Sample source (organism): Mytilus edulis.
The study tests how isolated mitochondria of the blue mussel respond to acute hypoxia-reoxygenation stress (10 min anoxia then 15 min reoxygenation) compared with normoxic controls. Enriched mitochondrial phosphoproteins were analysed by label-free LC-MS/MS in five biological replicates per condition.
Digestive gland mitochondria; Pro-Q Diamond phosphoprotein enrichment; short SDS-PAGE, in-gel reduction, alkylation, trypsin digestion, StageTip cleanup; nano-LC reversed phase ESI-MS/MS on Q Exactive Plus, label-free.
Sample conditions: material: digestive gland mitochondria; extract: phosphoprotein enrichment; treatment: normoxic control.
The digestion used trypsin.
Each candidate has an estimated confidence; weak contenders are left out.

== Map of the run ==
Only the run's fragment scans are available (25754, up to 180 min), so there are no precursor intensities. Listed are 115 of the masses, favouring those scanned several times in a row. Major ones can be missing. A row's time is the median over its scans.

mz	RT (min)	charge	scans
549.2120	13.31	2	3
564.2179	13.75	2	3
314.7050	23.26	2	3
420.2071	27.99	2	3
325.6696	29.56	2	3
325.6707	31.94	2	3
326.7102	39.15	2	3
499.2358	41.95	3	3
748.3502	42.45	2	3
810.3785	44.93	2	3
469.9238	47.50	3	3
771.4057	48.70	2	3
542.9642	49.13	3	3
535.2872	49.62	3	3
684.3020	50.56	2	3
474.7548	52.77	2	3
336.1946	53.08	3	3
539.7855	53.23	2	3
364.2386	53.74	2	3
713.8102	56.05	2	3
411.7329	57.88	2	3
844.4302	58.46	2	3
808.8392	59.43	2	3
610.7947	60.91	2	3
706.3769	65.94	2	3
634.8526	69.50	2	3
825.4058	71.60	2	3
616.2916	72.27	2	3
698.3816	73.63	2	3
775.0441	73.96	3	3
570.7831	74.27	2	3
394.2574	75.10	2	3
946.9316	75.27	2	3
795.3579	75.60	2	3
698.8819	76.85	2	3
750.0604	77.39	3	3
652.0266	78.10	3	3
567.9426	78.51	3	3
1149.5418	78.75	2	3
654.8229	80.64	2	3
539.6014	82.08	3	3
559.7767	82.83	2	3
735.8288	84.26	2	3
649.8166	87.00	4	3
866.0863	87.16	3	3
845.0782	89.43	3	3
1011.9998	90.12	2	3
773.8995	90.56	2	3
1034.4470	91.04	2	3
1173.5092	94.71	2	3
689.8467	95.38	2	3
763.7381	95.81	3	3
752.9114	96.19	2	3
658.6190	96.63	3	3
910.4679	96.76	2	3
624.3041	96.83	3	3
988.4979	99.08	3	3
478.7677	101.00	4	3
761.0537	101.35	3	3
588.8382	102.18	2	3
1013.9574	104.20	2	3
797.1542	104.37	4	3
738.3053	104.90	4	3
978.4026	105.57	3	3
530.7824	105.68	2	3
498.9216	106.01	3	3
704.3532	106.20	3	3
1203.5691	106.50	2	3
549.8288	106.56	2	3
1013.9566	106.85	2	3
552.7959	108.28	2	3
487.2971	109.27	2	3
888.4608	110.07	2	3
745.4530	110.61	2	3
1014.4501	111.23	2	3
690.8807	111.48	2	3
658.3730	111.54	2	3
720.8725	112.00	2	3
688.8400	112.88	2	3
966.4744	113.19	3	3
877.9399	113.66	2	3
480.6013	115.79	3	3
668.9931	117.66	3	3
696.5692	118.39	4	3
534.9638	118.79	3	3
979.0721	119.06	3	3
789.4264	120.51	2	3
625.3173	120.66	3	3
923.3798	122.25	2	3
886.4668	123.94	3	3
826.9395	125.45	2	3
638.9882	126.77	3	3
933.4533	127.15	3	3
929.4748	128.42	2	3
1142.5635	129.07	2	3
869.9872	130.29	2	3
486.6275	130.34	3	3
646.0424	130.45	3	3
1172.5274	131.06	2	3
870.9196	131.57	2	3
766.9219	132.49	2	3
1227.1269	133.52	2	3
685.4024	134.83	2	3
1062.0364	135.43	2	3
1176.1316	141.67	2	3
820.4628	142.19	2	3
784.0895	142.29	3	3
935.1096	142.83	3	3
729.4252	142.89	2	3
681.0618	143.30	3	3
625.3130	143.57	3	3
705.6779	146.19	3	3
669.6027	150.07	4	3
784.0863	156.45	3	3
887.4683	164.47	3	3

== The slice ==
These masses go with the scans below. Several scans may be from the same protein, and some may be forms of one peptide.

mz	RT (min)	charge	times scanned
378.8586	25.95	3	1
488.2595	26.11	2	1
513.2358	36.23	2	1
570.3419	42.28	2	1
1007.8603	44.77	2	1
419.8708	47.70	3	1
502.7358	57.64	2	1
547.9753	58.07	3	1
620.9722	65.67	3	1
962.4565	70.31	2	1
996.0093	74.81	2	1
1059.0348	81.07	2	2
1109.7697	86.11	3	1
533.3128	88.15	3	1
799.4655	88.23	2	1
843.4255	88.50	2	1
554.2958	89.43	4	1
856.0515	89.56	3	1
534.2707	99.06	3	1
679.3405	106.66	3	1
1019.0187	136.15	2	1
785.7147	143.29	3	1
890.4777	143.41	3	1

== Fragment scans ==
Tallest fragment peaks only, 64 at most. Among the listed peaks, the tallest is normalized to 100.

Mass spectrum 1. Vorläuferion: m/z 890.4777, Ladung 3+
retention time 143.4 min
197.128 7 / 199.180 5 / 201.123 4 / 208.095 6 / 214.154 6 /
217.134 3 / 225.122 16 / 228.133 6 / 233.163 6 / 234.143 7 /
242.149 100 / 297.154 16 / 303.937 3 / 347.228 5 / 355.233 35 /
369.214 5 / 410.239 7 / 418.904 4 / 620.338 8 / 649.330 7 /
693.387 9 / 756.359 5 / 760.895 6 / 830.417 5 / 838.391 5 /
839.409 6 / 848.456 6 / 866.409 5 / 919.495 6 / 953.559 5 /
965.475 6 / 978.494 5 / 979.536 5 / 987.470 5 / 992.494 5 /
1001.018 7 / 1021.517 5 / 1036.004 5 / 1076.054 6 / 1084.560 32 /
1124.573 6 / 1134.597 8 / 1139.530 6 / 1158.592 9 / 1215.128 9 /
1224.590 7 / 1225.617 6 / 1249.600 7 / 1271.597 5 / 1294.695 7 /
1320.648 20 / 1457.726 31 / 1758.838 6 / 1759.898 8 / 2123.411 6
Sequences that fit: {"IQLFPAQLTSIHADLC[Carbamidomethyl]QLC[Carbamidomethyl]LLSK": "probable, 90%"}
From: COP9 signalosome complex subunit 3 (MEDL_18929, A0A8S3R702)
Fragment ions: y(2) 234.143, y(3) 347.228, y(5) 620.338, y(8) 1021.517, y(9) 1134.597, y(11) 1320.648, y(12) 1457.726, y(19)^2 1084.560, b(2) 242.149, b(3) 355.233, y(19)-NH3^2 1076.054, b(2)-NH3 225.122, a(2) 214.154, internal SI 201.123, internal PAQ 297.154, internal PAQL 410.239

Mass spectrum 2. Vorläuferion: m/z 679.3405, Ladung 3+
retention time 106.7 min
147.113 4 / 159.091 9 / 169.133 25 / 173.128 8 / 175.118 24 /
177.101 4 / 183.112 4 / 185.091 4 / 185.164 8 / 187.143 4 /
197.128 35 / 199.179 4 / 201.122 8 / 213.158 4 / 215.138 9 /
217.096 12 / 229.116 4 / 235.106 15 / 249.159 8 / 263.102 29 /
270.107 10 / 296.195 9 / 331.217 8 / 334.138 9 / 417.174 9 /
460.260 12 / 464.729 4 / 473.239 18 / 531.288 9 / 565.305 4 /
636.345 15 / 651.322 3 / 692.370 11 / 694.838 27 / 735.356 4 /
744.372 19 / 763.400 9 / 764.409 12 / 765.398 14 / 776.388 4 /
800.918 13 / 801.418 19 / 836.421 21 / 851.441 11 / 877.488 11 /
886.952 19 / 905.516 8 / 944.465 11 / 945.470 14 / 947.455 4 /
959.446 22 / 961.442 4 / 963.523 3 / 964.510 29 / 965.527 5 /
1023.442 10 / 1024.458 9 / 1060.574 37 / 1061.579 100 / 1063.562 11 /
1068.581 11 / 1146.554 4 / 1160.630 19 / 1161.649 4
Sequences that fit: unidentified

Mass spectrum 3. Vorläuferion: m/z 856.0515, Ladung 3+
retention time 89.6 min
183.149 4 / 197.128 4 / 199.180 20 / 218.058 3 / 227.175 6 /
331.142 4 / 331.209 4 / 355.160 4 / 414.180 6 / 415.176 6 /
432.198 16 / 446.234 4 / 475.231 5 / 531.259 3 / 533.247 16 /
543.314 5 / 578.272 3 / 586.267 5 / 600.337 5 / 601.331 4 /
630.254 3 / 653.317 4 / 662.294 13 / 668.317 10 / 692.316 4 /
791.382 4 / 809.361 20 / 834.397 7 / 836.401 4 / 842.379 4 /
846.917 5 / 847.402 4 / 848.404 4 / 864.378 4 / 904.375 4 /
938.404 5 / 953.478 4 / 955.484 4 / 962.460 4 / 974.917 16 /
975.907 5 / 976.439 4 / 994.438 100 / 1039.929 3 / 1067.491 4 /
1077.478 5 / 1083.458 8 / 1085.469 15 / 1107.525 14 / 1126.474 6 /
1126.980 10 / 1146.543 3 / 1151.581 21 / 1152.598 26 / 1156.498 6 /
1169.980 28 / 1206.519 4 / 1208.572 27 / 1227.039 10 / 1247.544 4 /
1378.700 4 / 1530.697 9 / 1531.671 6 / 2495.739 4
Sequences that fit: {"LLSSSEPSRC[Carbamidomethyl]EYAFEFETPC[Carbamidomethyl]R at M+1": "confident, 99%"}
From: Glucosidase 2 subunit beta (MEDL_37522, A0A8S3SXE6)
Fragment ions: y(3) 432.198, y(4) 533.247, y(5) 662.294, y(6) 809.361, y(7) 938.404, y(8) 1085.469, y(9) 1156.498, y(15)^2 974.917, y(18)^2 1126.474, y(19)^2 1169.980, b(2) 227.175, b(18)^2 1067.491, y(3)-NH3 415.176, a(2) 199.180, y(18)^2+i 1126.980

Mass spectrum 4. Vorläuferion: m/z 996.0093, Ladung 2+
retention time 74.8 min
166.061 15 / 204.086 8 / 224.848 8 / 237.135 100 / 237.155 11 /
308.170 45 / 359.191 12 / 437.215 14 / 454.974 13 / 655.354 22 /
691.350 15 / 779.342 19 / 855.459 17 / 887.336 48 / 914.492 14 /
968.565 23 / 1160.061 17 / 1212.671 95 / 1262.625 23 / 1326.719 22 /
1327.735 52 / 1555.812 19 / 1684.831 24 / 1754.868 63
Sequences that fit: {"VHAENNNPFLTVTHLER": "confident, 99%"}
From: Dolichyl-diphosphooligosaccharide--protein glycosyltransferase subunit 1 (MEDL_18296, A0A8S3R481)
Fragment ions: y(5) 655.354, y(7) 855.459, y(8) 968.565, y(10) 1212.671, y(11) 1326.719, y(15) 1754.868, b(2) 237.135, b(3) 308.170, b(4) 437.215, b(7) 779.342

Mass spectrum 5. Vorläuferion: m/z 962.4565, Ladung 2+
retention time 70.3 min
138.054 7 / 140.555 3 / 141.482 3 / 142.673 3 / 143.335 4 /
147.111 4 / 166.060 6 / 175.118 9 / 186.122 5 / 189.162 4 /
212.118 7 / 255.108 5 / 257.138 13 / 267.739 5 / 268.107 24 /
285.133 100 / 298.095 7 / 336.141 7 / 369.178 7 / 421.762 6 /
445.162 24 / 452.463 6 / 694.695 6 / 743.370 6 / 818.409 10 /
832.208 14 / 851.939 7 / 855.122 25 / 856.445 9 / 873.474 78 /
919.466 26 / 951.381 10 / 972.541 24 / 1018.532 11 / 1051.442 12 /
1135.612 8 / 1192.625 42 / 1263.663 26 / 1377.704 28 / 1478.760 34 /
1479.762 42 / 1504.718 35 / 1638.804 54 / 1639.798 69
Sequences that fit: {"FHC[Carbamidomethyl]TNAGYVPSNILSSR at M+1": "probable, 90%"}
From: Glucosidase 2 subunit beta (MEDL_37522, A0A8S3SXE6)
Fragment ions: y(1) 175.118, y(8) 873.474, y(9) 972.541, y(10) 1135.612, y(11) 1192.625, y(12) 1263.663, y(13) 1377.704, y(14) 1478.760, b(2) 285.133, b(3) 445.162, b(8) 951.381, y(8)-NH3 856.445, a(2) 257.138, internal HC[Carbamidomethyl] 298.095, y(14)+i 1479.762

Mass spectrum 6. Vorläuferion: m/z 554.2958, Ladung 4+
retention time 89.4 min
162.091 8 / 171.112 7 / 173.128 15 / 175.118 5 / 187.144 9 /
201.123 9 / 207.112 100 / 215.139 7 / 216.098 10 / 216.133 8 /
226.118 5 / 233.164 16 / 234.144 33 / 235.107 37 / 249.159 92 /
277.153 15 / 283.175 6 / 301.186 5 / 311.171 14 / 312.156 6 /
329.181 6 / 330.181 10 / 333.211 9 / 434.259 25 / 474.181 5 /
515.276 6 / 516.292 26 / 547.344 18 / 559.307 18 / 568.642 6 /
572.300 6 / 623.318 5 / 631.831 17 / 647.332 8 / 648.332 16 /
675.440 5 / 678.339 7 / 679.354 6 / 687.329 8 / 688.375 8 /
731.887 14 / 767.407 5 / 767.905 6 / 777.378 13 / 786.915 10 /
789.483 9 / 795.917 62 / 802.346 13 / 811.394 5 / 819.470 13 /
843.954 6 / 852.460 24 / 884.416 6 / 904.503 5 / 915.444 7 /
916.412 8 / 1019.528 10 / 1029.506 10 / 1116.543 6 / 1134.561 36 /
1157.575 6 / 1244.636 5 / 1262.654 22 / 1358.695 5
Sequences that fit: {"YLSFIGASIKDDDNKLTVSK": "confident, 99%"}
From: Dolichyl-diphosphooligosaccharide--protein glycosyltransferase subunit 1 (MEDL_18296, A0A8S3R481)
Fragment ions: y(2) 234.144, y(3) 333.211, y(4) 434.259, y(5) 547.344, y(6) 675.440, y(7) 789.483, y(8) 904.503, y(9) 1019.528, y(10) 1134.561, y(11) 1262.654, y(11)^2 631.831, y(12)^2 688.375, y(13)^2 731.887, y(14)^2 767.407, y(15)^2 795.917, y(16)^2 852.460, y(16)^3 568.642, b(2) 277.153, y(2)-H2O 216.133, y(10)-H2O 1116.543, y(11)-H2O 1244.636, y(11)-NH3^2 623.318, y(15)-H2O^2 786.915, y(16)-NH3^2 843.954, a(2) 249.159, internal IG 171.112, internal LS-CO 173.128, internal LT-CO 187.144, internal LS 201.123, internal SF-CO 207.112, internal LT 215.139, internal GAS 216.098, internal SF 235.107, internal IGAS 329.181, internal KDDD 474.181, y(14)^2+i 767.905

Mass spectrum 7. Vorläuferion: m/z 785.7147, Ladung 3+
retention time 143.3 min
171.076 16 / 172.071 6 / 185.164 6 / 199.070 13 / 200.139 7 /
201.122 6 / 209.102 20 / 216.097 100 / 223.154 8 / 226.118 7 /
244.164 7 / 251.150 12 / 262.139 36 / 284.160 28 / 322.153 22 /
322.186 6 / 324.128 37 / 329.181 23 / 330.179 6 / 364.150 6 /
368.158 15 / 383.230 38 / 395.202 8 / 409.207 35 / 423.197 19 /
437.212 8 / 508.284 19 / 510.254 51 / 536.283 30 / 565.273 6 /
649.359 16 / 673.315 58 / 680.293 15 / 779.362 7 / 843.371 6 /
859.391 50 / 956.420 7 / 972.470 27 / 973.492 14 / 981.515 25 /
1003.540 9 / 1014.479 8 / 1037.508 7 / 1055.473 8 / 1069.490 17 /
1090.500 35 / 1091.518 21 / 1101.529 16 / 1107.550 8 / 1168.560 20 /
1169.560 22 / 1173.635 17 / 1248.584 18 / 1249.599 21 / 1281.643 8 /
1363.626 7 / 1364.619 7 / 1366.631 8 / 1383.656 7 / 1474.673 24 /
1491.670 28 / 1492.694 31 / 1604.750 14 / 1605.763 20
Sequences that fit: {"TNLVDAHIQDFELWYTFDK": "confident, 99%"}
From: Dolichyl-diphosphooligosaccharide--protein glycosyltransferase subunit 1 (MEDL_18296, A0A8S3R481)
Fragment ions: y(2) 262.139, y(3) 409.207, y(4) 510.254, y(5) 673.315, y(6) 859.391, y(7) 972.470, y(8) 1101.529, y(9) 1248.584, y(10) 1363.626, y(11) 1491.670, y(12) 1604.750, b(2) 216.097, b(3) 329.181, b(10) 1107.550, b(12) 1383.656, y(11)-NH3 1474.673, b(2)-NH3 199.070, b(10)-NH3 1090.500, b(12)-NH3 1366.631, internal AH 209.102, internal HI-CO 223.154, internal HI 251.150, internal AHI 322.186, internal DAH 324.128, internal TFD 364.150, internal VDAH 423.197, internal DAHI 437.212, y(10)+i 1364.619, y(12)+i 1605.763

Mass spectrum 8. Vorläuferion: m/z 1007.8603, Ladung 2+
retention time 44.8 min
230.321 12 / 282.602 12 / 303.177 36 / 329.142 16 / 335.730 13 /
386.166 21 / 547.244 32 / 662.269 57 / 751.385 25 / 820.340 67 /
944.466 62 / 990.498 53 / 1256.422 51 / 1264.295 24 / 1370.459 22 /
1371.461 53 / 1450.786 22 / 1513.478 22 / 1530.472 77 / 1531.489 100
Sequences that fit: {"VNDGVC[Carbamidomethyl]DC[Carbamidomethyl]C[Carbamidomethyl]DGTDEDAGR": "probable, 90%"}
From: a variant or close relative of Glucosidase 2 subunit beta (MEDL_37522, A0A8S3SXE6)
Fragment ions: y(3) 303.177, y(5) 547.244, y(6) 662.269, y(8) 820.340, y(12) 1370.459, y(13) 1530.472, b(3) 329.142, b(4) 386.166, y(13)-NH3 1513.478

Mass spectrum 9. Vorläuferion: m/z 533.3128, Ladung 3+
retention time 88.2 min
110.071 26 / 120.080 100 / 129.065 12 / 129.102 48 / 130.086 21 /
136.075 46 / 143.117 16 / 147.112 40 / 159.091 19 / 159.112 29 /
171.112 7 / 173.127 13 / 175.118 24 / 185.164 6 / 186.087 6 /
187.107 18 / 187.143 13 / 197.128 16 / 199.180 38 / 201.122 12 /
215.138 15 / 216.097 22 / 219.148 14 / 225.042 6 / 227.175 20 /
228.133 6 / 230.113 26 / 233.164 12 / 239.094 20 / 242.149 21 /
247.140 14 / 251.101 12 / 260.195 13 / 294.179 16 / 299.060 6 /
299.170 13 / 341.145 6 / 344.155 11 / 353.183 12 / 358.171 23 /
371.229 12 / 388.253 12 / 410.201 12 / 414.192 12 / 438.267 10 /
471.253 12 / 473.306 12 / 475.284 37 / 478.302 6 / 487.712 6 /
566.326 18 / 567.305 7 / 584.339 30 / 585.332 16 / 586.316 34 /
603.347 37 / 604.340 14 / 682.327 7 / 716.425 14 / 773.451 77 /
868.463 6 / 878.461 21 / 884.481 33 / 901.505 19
Sequences that fit: {"LLTQQIQGLQSQLK": "confident, 99%"}
From: Dolichyl-diphosphooligosaccharide--protein glycosyltransferase subunit 1 (MEDL_18296, A0A8S3R481)
Fragment ions: y(1) 147.112, y(2) 260.195, y(3) 388.253, y(4) 475.284, y(5) 603.347, y(6) 716.425, y(7) 773.451, y(8) 901.505, b(2) 227.175, b(5) 584.339, y(1)-H2O 129.102, y(1)-NH3 130.086, y(3)-NH3 371.229, y(5)-H2O 585.332, y(5)-NH3 586.316, y(8)-NH3 884.481, b(4)-H2O 438.267, b(5)-H2O 566.326, b(5)-NH3 567.305, a(2) 199.180, internal IQG 299.170, internal QSQ 344.155, internal TQQ 358.171, internal LTQQ 471.253

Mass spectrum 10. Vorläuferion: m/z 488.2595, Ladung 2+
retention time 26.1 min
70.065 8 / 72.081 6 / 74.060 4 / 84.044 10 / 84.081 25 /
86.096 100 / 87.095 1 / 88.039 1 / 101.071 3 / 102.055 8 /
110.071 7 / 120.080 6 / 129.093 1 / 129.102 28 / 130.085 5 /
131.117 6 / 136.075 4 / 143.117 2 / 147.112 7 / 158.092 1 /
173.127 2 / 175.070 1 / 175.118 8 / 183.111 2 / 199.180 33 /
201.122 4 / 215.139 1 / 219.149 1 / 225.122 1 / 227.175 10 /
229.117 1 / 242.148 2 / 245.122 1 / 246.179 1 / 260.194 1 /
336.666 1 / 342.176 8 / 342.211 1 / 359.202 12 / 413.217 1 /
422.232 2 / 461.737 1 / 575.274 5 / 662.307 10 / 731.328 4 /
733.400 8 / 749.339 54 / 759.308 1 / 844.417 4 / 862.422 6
Sequences that fit: {"LLSSSEPSR": "confident, 99%"}
From: Glucosidase 2 subunit beta (MEDL_37522, A0A8S3SXE6)
Fragment ions: y(1) 175.118, y(3) 359.202, y(5) 575.274, y(6) 662.307, y(7) 749.339, y(8) 862.422, b(2) 227.175, y(1)-NH3 158.092, y(2)-NH3 245.122, y(3)-NH3 342.176, y(7)-H2O 731.328, y(8)-H2O 844.417, a(2) 199.180, internal LS-CO 173.127, internal SS 175.070, internal LS-H2O 183.111, internal LS 201.122, imm(P) 70.065, imm(E-H2O) 84.044, imm(L/I) 86.096, imm(E) 102.055

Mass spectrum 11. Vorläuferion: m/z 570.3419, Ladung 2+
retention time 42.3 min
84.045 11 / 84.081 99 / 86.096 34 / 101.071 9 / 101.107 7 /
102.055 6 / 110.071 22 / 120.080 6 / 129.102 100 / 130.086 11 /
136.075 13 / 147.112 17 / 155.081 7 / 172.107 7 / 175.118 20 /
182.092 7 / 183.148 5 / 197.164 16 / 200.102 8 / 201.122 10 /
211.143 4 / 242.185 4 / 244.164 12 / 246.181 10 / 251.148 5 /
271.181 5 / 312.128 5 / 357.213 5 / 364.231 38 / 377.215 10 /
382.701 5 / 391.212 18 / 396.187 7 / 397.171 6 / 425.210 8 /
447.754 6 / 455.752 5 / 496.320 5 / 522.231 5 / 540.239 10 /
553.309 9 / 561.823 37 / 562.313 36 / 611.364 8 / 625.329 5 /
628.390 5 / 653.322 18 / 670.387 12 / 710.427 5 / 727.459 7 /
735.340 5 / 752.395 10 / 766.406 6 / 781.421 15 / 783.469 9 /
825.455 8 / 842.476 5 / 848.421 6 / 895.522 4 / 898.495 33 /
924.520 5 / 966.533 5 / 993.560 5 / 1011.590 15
Sequences that fit: {"KIDISSHLVK": "confident, 99%"}
From: Dolichyl-diphosphooligosaccharide--protein glycosyltransferase subunit 1 (MEDL_18296, A0A8S3R481)
Fragment ions: y(1) 147.112, y(2) 246.181, y(4) 496.320, y(6) 670.387, y(7) 783.469, y(8) 898.495, y(9) 1011.590, b(2) 242.185, b(3) 357.213, b(7) 781.421, b(7)^2 391.212, b(8)^2 447.754, b(9) 993.560, y(1)-H2O 129.102, y(1)-NH3 130.086, b(7)-NH3^2 382.701, a(1) 101.107, precursor-NH3^2 561.823, internal SSH 312.128, internal ISSH 425.210, imm(K-NH3) 84.081, imm(L/I) 86.096, imm(H) 110.071

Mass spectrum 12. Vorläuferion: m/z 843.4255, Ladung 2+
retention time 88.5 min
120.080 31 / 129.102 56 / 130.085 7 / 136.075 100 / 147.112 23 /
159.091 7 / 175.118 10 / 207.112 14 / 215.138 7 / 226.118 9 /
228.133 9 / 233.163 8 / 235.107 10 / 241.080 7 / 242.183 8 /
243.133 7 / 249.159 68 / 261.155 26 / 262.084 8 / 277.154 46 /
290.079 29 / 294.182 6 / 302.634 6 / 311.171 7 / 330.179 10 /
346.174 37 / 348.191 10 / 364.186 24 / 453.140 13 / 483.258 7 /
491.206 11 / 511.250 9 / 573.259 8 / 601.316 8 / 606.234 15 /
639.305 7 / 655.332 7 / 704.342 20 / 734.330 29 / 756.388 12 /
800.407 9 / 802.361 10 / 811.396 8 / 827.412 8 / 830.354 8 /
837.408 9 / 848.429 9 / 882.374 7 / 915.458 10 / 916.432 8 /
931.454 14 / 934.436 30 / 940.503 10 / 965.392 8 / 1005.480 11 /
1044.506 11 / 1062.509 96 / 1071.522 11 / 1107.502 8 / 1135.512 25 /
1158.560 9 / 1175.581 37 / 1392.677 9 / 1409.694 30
Against scan 6, the neutral mass is about 528.32 Da lighter. Recurring here: that scan's b(2). Moved by the same mass: scan 6's y(9) to 491.206 (y(4) here), y(10) to 606.234 (y(5) here), y(11) to 734.330 (y(6) here).
Sequences that fit: {"YLSFIGASIKDDDNK": "confident, 99%"}
From: Dolichyl-diphosphooligosaccharide--protein glycosyltransferase subunit 1 (MEDL_18296, A0A8S3R481)
Fragment ions: y(1) 147.112, y(2) 261.155, y(4) 491.206, y(5) 606.234, y(6) 734.330, y(8) 934.436, y(9) 1005.480, y(10) 1062.509, y(11) 1175.581, y(13) 1409.694, b(2) 277.154, b(3) 364.186, b(4) 511.250, y(1)-H2O 129.102, y(1)-NH3 130.085, y(8)-H2O 916.432, y(10)-H2O 1044.506, y(11)-NH3 1158.560, y(13)-NH3 1392.677, b(3)-H2O 346.174, b(13)-H2O^2 704.342, a(2) 249.159, a(4) 483.258, internal SF-CO 207.112, internal SF 235.107, internal IK 242.183, internal LSF-H2O 330.179, internal LSF 348.191, imm(F) 120.080, imm(Y) 136.075

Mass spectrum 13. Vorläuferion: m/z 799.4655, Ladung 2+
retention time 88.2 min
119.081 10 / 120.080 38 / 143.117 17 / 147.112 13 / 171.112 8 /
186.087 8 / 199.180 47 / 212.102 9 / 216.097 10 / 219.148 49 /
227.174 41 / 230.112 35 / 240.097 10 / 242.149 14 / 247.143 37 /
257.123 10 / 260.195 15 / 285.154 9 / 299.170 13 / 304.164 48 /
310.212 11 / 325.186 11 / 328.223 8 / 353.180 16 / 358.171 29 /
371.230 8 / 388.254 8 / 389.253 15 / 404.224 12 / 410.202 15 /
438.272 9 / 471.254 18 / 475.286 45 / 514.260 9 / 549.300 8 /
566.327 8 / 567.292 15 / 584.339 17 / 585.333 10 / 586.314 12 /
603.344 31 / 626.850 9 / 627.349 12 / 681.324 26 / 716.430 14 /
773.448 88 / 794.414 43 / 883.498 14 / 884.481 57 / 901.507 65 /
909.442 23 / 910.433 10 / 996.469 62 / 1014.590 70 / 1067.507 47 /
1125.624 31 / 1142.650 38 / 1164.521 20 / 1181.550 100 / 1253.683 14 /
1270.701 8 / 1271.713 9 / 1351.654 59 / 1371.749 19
The same neutral mass as scan 9, at another charge and at about the same time. Recurring here: that scan's y(1), y(2), y(3), y(4), y(5), y(6), y(7) and y(8).
Sequences that fit: {"LLTQQIQGLQSQLK": "confident, 99%"}
From: Dolichyl-diphosphooligosaccharide--protein glycosyltransferase subunit 1 (MEDL_18296, A0A8S3R481)
Fragment ions: y(1) 147.112, y(2) 260.195, y(3) 388.254, y(4) 475.286, y(5) 603.344, y(6) 716.430, y(7) 773.448, y(8) 901.507, y(9) 1014.590, y(10) 1142.650, y(11) 1270.701, y(12) 1371.749, b(2) 227.174, b(3) 328.223, b(5) 584.339, y(3)-NH3 371.230, y(5)-H2O 585.333, y(5)-NH3 586.314, y(8)-H2O 883.498, y(8)-NH3 884.481, y(10)-NH3 1125.624, y(11)-NH3 1253.683, y(11)-H2O^2 626.850, y(11)-NH3^2 627.349, b(3)-H2O 310.212, b(4)-H2O 438.272, b(5)-H2O 566.327, a(2) 199.180, internal GL-CO 143.117, internal GL 171.112, internal QG 186.087, internal TQ-H2O 212.102, internal QS 216.097, internal TQ 230.112, internal QI 242.149, internal QQ 257.123, internal IQG 299.170, internal TQQ 358.171, internal LTQQ 471.254, y(11)+i 1271.713

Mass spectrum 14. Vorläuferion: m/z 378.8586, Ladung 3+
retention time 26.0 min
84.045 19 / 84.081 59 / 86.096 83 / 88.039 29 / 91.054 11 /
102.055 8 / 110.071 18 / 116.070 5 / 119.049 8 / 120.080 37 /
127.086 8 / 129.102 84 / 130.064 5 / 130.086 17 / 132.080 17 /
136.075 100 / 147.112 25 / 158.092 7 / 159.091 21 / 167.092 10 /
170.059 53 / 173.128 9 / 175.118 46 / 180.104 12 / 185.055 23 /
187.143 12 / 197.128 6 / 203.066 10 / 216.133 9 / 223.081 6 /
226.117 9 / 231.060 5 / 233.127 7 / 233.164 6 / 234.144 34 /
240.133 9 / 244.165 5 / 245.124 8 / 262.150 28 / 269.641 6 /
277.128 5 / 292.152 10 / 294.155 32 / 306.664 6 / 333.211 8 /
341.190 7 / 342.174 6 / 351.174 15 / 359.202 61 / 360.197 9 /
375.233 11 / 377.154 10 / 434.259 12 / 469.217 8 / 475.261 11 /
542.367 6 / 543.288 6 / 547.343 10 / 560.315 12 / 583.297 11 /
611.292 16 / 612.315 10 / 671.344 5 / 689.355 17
Compared with scan 6, this peptide measures about 1079.60 Da lighter. The peaks in common include scan 6's y(2), y(3), y(4) and y(5).
Sequences that fit: {"DDDNKLTVSK": "confident, 99%"}
From: Dolichyl-diphosphooligosaccharide--protein glycosyltransferase subunit 1 (MEDL_18296, A0A8S3R481)
Fragment ions: y(1) 147.112, y(2) 234.144, y(3) 333.211, y(4) 434.259, y(5) 547.343, b(2) 231.060, y(1)-H2O 129.102, y(1)-NH3 130.086, y(2)-H2O 216.133, a(1) 88.039, a(2) 203.066, imm(K-NH3) 84.081, imm(L/I) 86.096

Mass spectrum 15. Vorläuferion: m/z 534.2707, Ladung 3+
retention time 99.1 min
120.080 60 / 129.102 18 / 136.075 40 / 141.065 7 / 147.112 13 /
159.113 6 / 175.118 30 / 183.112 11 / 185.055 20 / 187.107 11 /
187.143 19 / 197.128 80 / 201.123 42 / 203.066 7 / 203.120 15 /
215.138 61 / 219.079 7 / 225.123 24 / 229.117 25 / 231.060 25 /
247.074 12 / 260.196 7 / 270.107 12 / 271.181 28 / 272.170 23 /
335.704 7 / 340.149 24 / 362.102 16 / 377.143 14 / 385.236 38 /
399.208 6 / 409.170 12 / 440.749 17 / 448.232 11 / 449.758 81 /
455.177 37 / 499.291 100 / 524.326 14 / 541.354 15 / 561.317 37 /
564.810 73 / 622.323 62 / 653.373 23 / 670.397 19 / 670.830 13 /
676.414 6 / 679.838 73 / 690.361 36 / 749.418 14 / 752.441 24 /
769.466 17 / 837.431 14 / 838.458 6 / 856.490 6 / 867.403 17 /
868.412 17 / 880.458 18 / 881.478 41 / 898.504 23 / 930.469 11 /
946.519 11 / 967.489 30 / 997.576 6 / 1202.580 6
Sequences that fit: {"ELDDMVEVELRPR": "confident, 99%"}
From: Dolichyl-diphosphooligosaccharide--protein glycosyltransferase subunit 1 (MEDL_18296, A0A8S3R481)
Fragment ions: y(1) 175.118, y(2) 272.170, y(4) 541.354, y(4)^2 271.181, y(5) 670.397, y(5)^2 335.704, y(6) 769.466, y(6)^2 385.236, y(7) 898.504, y(7)^2 449.758, y(8) 997.576, y(8)^2 499.291, y(9)^2 564.810, y(10)^2 622.323, y(11)^2 679.838, y(4)-NH3 524.326, y(5)-NH3 653.373, y(6)-NH3 752.441, y(7)-NH3 881.478, y(7)-H2O^2 440.749, y(11)-H2O^2 670.830, b(2)-H2O 225.123, b(3)-H2O 340.149, b(4)-H2O 455.177, a(2) 215.138, internal LD-CO 201.123, internal DM-CO 219.079, internal LD 229.117, internal DM 247.074, internal DDM 362.102
Another precursor seems to contribute: DDFELC[Carbamidomethyl]LR, 2+, precursor 534.24. Ions: b(2) 231.060, y(3) 448.232, y(4) 561.317, y(5) 690.361, y(6) 837.431

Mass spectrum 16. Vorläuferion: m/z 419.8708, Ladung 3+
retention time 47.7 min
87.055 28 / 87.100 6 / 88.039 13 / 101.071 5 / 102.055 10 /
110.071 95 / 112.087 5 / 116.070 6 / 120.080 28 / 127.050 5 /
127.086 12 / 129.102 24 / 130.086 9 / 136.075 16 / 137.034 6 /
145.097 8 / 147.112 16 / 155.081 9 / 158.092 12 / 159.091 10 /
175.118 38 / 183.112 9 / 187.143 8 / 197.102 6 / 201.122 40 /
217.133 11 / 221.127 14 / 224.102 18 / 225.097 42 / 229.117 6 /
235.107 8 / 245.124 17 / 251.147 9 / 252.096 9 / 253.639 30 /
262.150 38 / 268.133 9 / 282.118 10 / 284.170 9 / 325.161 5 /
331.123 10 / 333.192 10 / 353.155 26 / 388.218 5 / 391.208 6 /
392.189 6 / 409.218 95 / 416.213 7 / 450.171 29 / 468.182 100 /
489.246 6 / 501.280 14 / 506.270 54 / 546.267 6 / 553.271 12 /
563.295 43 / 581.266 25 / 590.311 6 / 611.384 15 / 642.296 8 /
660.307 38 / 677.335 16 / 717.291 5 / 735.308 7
Sequences that fit: {"HSGADLNGPFSR": "confident, 99%"}
From: Dolichyl-diphosphooligosaccharide--protein glycosyltransferase subunit 1 (MEDL_18296, A0A8S3R481)
Fragment ions: y(1) 175.118, y(2) 262.150, y(3) 409.218, y(4) 506.270, y(4)^2 253.639, y(5) 563.295, y(6) 677.335, b(2) 225.097, b(3) 282.118, b(4) 353.155, b(5) 468.182, b(6) 581.266, y(1)-NH3 158.092, y(2)-NH3 245.124, y(3)-H2O 391.208, y(3)-NH3 392.189, y(4)-NH3 489.246, y(5)-NH3 546.267, y(6)-NH3 660.307, b(5)-H2O 450.171, b(8)-NH3 735.308, a(2) 197.102, a(4) 325.161, a(6) 553.271, internal GP-CO 127.086, internal GP 155.081, internal DL-CO 201.122, internal DL 229.117, internal FS 235.107, internal SGAD 331.123, imm(N) 87.055, imm(D) 88.039, imm(H) 110.071, imm(R-NH3) 112.087, imm(F) 120.080

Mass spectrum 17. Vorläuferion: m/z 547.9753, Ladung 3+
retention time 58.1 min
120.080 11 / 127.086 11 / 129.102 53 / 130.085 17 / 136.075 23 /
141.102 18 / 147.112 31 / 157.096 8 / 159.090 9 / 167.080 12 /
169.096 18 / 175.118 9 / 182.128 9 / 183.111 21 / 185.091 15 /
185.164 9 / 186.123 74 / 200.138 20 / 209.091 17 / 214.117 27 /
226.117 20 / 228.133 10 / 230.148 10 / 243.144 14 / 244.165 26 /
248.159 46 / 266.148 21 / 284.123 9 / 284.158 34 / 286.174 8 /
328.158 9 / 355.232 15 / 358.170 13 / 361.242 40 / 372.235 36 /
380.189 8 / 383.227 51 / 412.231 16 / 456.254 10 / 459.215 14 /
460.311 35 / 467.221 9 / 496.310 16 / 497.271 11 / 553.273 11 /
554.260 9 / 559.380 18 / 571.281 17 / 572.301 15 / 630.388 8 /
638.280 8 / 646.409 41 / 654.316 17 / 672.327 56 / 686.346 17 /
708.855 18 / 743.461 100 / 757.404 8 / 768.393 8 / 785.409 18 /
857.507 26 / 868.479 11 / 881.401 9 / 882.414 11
Sequences that fit: {"NVNKDTINPSVVITK": "confident, 99%"}
From: Dolichyl-diphosphooligosaccharide--protein glycosyltransferase subunit 1 (MEDL_18296, A0A8S3R481)
Fragment ions: y(1) 147.112, y(2) 248.159, y(3) 361.242, y(4) 460.311, y(5) 559.380, y(6) 646.409, y(7) 743.461, y(7)^2 372.235, y(8) 857.507, b(2) 214.117, b(3) 328.158, b(4) 456.254, b(5) 571.281, b(6) 672.327, b(7) 785.409, y(1)-H2O 129.102, y(1)-NH3 130.085, y(2)-H2O 230.148, b(5)-H2O 553.273, b(6)-H2O 654.316, a(2) 186.123, internal PS-CO 157.096, internal PS-H2O 167.080, internal PS 185.091, internal IN-CO 200.138, internal IN 228.133, internal NK 243.144, internal PSV-H2O 266.148, internal PSV 284.158, internal SVV 286.174, internal NKD 358.170, internal PSVV 383.227, internal NKDT 459.215, internal PSVVI 496.310

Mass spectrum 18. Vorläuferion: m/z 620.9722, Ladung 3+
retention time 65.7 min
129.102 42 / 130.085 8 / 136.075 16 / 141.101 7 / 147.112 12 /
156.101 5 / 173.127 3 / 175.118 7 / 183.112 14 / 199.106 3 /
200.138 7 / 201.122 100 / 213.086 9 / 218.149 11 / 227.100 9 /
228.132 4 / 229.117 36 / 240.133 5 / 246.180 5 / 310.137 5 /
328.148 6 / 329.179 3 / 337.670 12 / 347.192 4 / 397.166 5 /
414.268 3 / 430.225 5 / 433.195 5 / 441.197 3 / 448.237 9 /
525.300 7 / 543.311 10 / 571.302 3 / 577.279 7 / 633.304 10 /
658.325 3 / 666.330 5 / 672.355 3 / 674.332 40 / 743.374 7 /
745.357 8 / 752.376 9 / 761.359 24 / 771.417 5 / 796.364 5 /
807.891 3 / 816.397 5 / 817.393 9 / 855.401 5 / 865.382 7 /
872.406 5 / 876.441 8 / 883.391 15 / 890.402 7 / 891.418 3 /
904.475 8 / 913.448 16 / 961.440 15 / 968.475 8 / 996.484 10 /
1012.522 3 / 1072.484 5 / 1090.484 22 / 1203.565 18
Sequences that fit: {"DLETAKLEAESPETEAK": "confident, 99%"}
From: Glucosidase 2 subunit beta (MEDL_37522, A0A8S3SXE6)
Fragment ions: y(1) 147.112, y(2) 218.149, y(3) 347.192, y(4) 448.237, y(5) 577.279, y(6) 674.332, y(6)^2 337.670, y(7) 761.359, y(8) 890.402, y(9) 961.440, y(10) 1090.484, y(11) 1203.565, y(12)^2 666.330, y(14)^2 752.376, b(2) 229.117, b(7) 771.417, y(1)-H2O 129.102, y(1)-NH3 130.085, y(2)-H2O 200.138, y(3)-H2O 329.179, y(4)-H2O 430.225, y(14)-H2O^2 743.374, y(15)-H2O^2 807.891, b(4)-H2O 441.197, a(2) 201.122, internal PE-CO 199.106, internal PE 227.100, internal PET-H2O 310.137, internal PET 328.148, internal TAKL 414.268

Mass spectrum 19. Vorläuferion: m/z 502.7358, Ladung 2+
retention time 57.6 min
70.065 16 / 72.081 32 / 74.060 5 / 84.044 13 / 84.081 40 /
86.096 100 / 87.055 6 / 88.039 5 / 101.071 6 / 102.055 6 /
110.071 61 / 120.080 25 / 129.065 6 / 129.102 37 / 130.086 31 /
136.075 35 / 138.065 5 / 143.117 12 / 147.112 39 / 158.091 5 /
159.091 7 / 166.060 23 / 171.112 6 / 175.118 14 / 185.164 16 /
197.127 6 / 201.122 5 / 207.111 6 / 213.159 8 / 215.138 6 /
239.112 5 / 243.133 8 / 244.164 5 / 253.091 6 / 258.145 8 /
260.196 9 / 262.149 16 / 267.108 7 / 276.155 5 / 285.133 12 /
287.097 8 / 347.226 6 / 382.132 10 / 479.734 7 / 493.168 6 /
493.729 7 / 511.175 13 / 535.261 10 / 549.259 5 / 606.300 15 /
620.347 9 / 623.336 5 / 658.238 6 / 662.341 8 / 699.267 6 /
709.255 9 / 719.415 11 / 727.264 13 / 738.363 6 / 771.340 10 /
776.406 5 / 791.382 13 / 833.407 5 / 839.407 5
Sequences that fit: {"HDEEFISK": "probable, 90%", "HDEEFSIK": "unlikely, 5%"}
These differ by one swap of neighbours.
From: Uncharacterized protein (MEDL_40920, A0A8S3TBF7)
Fragment ions for the first candidate: y(1) 147.112, y(3) 347.226, y(5) 623.336, b(2) 253.091, b(3) 382.132, b(4) 511.175, b(5) 658.238, y(1)-H2O 129.102, y(1)-NH3 130.086, b(4)-H2O 493.168, precursor-H2O^2 493.729, imm(E-H2O) 84.044, imm(K-NH3) 84.081, imm(L/I) 86.096, imm(D) 88.039, imm(E) 102.055, imm(H) 110.071, imm(F) 120.080

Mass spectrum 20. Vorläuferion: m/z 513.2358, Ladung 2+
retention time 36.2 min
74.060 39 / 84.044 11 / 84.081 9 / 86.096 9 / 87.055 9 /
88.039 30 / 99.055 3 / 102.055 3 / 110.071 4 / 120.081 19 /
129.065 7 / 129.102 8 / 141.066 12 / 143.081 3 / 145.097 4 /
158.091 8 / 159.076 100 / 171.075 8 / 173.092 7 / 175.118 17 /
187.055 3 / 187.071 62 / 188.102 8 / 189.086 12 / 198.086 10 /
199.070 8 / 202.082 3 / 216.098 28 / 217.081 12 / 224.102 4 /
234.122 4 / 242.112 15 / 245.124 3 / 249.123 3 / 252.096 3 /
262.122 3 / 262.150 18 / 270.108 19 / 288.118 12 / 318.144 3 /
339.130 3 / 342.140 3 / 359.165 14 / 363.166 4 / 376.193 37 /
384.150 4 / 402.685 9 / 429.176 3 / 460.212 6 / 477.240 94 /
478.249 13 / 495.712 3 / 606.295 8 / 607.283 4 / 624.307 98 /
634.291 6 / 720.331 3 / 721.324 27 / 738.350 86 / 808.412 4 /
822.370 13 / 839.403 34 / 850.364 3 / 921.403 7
Sequences that fit: {"DATNFTNSR": "confident, 99%"}
From: Dolichyl-diphosphooligosaccharide--protein glycosyltransferase subunit 1 (MEDL_18296, A0A8S3R481)
Fragment ions: y(1) 175.118, y(2) 262.150, y(3) 376.193, y(4) 477.240, y(5) 624.307, y(6) 738.350, y(7) 839.403, b(2) 187.071, b(3) 288.118, y(1)-NH3 158.091, y(2)-NH3 245.124, y(3)-NH3 359.165, y(4)-NH3 460.212, y(5)-H2O 606.295, y(5)-NH3 607.283, y(6)-NH3 721.324, y(7)-NH3 822.370, b(3)-H2O 270.108, b(4)-H2O 384.150, a(1) 88.039, a(2) 159.076, internal AT-CO 145.097, internal AT 173.092, internal TN-CO 188.102, internal TN-H2O 198.086, internal NS 202.082, internal TN 216.098, internal FT 249.123, internal TNF 363.166, imm(T) 74.060, imm(N) 87.055, imm(F) 120.081

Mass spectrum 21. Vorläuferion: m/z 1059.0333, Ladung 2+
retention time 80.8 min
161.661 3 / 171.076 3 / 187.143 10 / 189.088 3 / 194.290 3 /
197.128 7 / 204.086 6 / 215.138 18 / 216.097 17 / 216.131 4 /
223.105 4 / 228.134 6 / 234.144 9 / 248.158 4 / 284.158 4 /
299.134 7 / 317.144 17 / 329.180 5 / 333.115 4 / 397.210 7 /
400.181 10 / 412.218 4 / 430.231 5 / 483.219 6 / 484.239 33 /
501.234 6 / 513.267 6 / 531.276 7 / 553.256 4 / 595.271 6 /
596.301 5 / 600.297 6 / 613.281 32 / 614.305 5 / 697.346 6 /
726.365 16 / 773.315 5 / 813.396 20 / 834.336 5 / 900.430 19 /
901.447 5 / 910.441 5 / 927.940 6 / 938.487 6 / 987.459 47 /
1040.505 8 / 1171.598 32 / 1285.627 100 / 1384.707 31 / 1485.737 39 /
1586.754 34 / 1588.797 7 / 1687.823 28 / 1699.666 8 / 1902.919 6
Sequences that fit: {"ITSQTTTVNLASSSIESYSK": "confident, 99%"}
From: Dolichyl-diphosphooligosaccharide--protein glycosyltransferase subunit 1 (MEDL_18296, A0A8S3R481)
Fragment ions: y(2) 234.144, y(3) 397.210, y(4) 484.239, y(5) 613.281, y(6) 726.365, y(7) 813.396, y(8) 900.430, y(9) 987.459, y(12) 1285.627, y(14) 1485.737, y(16) 1687.823, y(18) 1902.919, b(2) 215.138, b(4) 430.231, b(5) 531.276, y(2)-H2O 216.131, y(5)-H2O 595.271, b(2)-H2O 197.128, b(3)-H2O 284.158, b(4)-H2O 412.218, b(5)-H2O 513.267, a(2) 187.143, internal TS-H2O 171.076, internal TS 189.088, internal SQ 216.097, internal NL 228.134, internal TSQ-H2O 299.134, internal TSQ 317.144

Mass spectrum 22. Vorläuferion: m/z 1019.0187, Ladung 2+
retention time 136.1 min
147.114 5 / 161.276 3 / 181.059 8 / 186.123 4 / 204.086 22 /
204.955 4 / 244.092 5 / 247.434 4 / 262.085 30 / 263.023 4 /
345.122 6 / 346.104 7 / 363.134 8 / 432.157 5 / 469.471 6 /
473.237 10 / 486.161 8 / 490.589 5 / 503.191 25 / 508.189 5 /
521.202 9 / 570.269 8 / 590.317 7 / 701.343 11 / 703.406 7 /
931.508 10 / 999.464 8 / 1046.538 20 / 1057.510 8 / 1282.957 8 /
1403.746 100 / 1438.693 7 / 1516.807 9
Sequences that fit: {"NM[Oxidation]TSAIPFLDVEINEISK": "confident, 99%"}
From: COP9 signalosome complex subunit 3 (MEDL_18929, A0A8S3R702)
Fragment ions: y(1) 147.114, y(5) 590.317, y(6) 703.406, y(8) 931.508, y(9) 1046.538, y(12) 1403.746, y(13) 1516.807, b(2) 262.085, b(3) 363.134, b(5) 521.202, b(3)-H2O 345.122, b(3)-NH3 346.104, b(4)-H2O 432.157, b(5)-H2O 503.191, internal NE 244.092, internal PFLD 473.237

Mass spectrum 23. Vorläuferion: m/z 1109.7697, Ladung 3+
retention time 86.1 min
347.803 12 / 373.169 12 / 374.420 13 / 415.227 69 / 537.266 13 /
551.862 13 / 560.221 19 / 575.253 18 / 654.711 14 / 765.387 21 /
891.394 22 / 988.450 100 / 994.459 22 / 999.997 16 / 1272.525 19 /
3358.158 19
Sequences that fit: {"IPYEYVNDDYC[Carbamidomethyl]DC[Carbamidomethyl]NDGTDEPGTSAC[Carbamidomethyl]PNGK at M+1": "probable, 85%"}
From: Glucosidase 2 subunit beta (MEDL_37522, A0A8S3SXE6)
Fragment ions: y(4) 415.227, y(5) 575.253, y(9) 891.394, y(10) 988.450, b(6) 765.387, b(8) 994.459, b(10) 1272.525

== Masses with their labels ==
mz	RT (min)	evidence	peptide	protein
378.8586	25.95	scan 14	DDDNKLTVSK	Dolichyl-diphosphooligosaccharide--protein glycosyltransferase subunit 1 (A0A8S3R481)
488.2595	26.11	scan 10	LLSSSEPSR	Glucosidase 2 subunit beta (A0A8S3SXE6)
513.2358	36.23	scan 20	DATNFTNSR	Dolichyl-diphosphooligosaccharide--protein glycosyltransferase subunit 1 (A0A8S3R481)
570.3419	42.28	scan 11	KIDISSHLVK	Dolichyl-diphosphooligosaccharide--protein glycosyltransferase subunit 1 (A0A8S3R481)
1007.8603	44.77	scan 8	VNDGVC[Carbamidomethyl]DC[Carbamidomethyl]C[Carbamidomethyl]DGTDEDAGR	a variant or close relative of Glucosidase 2 subunit beta (A0A8S3SXE6)
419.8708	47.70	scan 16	HSGADLNGPFSR	Dolichyl-diphosphooligosaccharide--protein glycosyltransferase subunit 1 (A0A8S3R481)
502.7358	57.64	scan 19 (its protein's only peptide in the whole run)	HDEEFISK	Uncharacterized protein (A0A8S3TBF7) (rests on one peptide)
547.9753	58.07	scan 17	NVNKDTINPSVVITK	Dolichyl-diphosphooligosaccharide--protein glycosyltransferase subunit 1 (A0A8S3R481)
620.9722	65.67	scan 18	DLETAKLEAESPETEAK	Glucosidase 2 subunit beta (A0A8S3SXE6)
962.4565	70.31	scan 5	FHC[Carbamidomethyl]TNAGYVPSNILSSR at M+1	Glucosidase 2 subunit beta (A0A8S3SXE6)
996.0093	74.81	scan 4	VHAENNNPFLTVTHLER	Dolichyl-diphosphooligosaccharide--protein glycosyltransferase subunit 1 (A0A8S3R481)
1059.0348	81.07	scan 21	ITSQTTTVNLASSSIESYSK	Dolichyl-diphosphooligosaccharide--protein glycosyltransferase subunit 1 (A0A8S3R481)
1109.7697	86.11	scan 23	IPYEYVNDDYC[Carbamidomethyl]DC[Carbamidomethyl]NDGTDEPGTSAC[Carbamidomethyl]PNGK at M+1	Glucosidase 2 subunit beta (A0A8S3SXE6)
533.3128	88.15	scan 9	LLTQQIQGLQSQLK	Dolichyl-diphosphooligosaccharide--protein glycosyltransferase subunit 1 (A0A8S3R481)
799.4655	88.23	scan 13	LLTQQIQGLQSQLK	Dolichyl-diphosphooligosaccharide--protein glycosyltransferase subunit 1 (A0A8S3R481)
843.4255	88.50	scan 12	YLSFIGASIKDDDNK	Dolichyl-diphosphooligosaccharide--protein glycosyltransferase subunit 1 (A0A8S3R481)
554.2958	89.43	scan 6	YLSFIGASIKDDDNKLTVSK	Dolichyl-diphosphooligosaccharide--protein glycosyltransferase subunit 1 (A0A8S3R481)
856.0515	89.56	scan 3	LLSSSEPSRC[Carbamidomethyl]EYAFEFETPC[Carbamidomethyl]R at M+1	Glucosidase 2 subunit beta (A0A8S3SXE6)
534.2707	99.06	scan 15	ELDDMVEVELRPR	Dolichyl-diphosphooligosaccharide--protein glycosyltransferase subunit 1 (A0A8S3R481)
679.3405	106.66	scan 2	unknown	-
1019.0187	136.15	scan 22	NM[Oxidation]TSAIPFLDVEINEISK	COP9 signalosome complex subunit 3 (A0A8S3R702)
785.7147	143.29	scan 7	TNLVDAHIQDFELWYTFDK	Dolichyl-diphosphooligosaccharide--protein glycosyltransferase subunit 1 (A0A8S3R481)
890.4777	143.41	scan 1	IQLFPAQLTSIHADLC[Carbamidomethyl]QLC[Carbamidomethyl]LLSK	COP9 signalosome complex subunit 3 (A0A8S3R702)

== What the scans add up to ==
- Scans 1 and 22: 2 peptides of COP9 signalosome complex subunit 3 (MEDL_18929, A0A8S3R702). These scans cover residues 367-407 of its 661 residues.
- Scans 3, 5, 8, 10, 18 and 23: 6 peptides of Glucosidase 2 subunit beta (MEDL_37522, A0A8S3SXE6) or of its close relatives.
- Scans 4, 6, 7, 9, 11, 12, 13, 14, 15, 16, 17, 20 and 21: 12 peptides of Dolichyl-diphosphooligosaccharide--protein glycosyltransferase subunit 1 (MEDL_18296, A0A8S3R481). These scans cover residues 576-590, 594-603, 632-651, 703-722, 752-768, 788-799, 842-854, 949-967, 1043-1051 and 1060-1073 of its 1088 residues.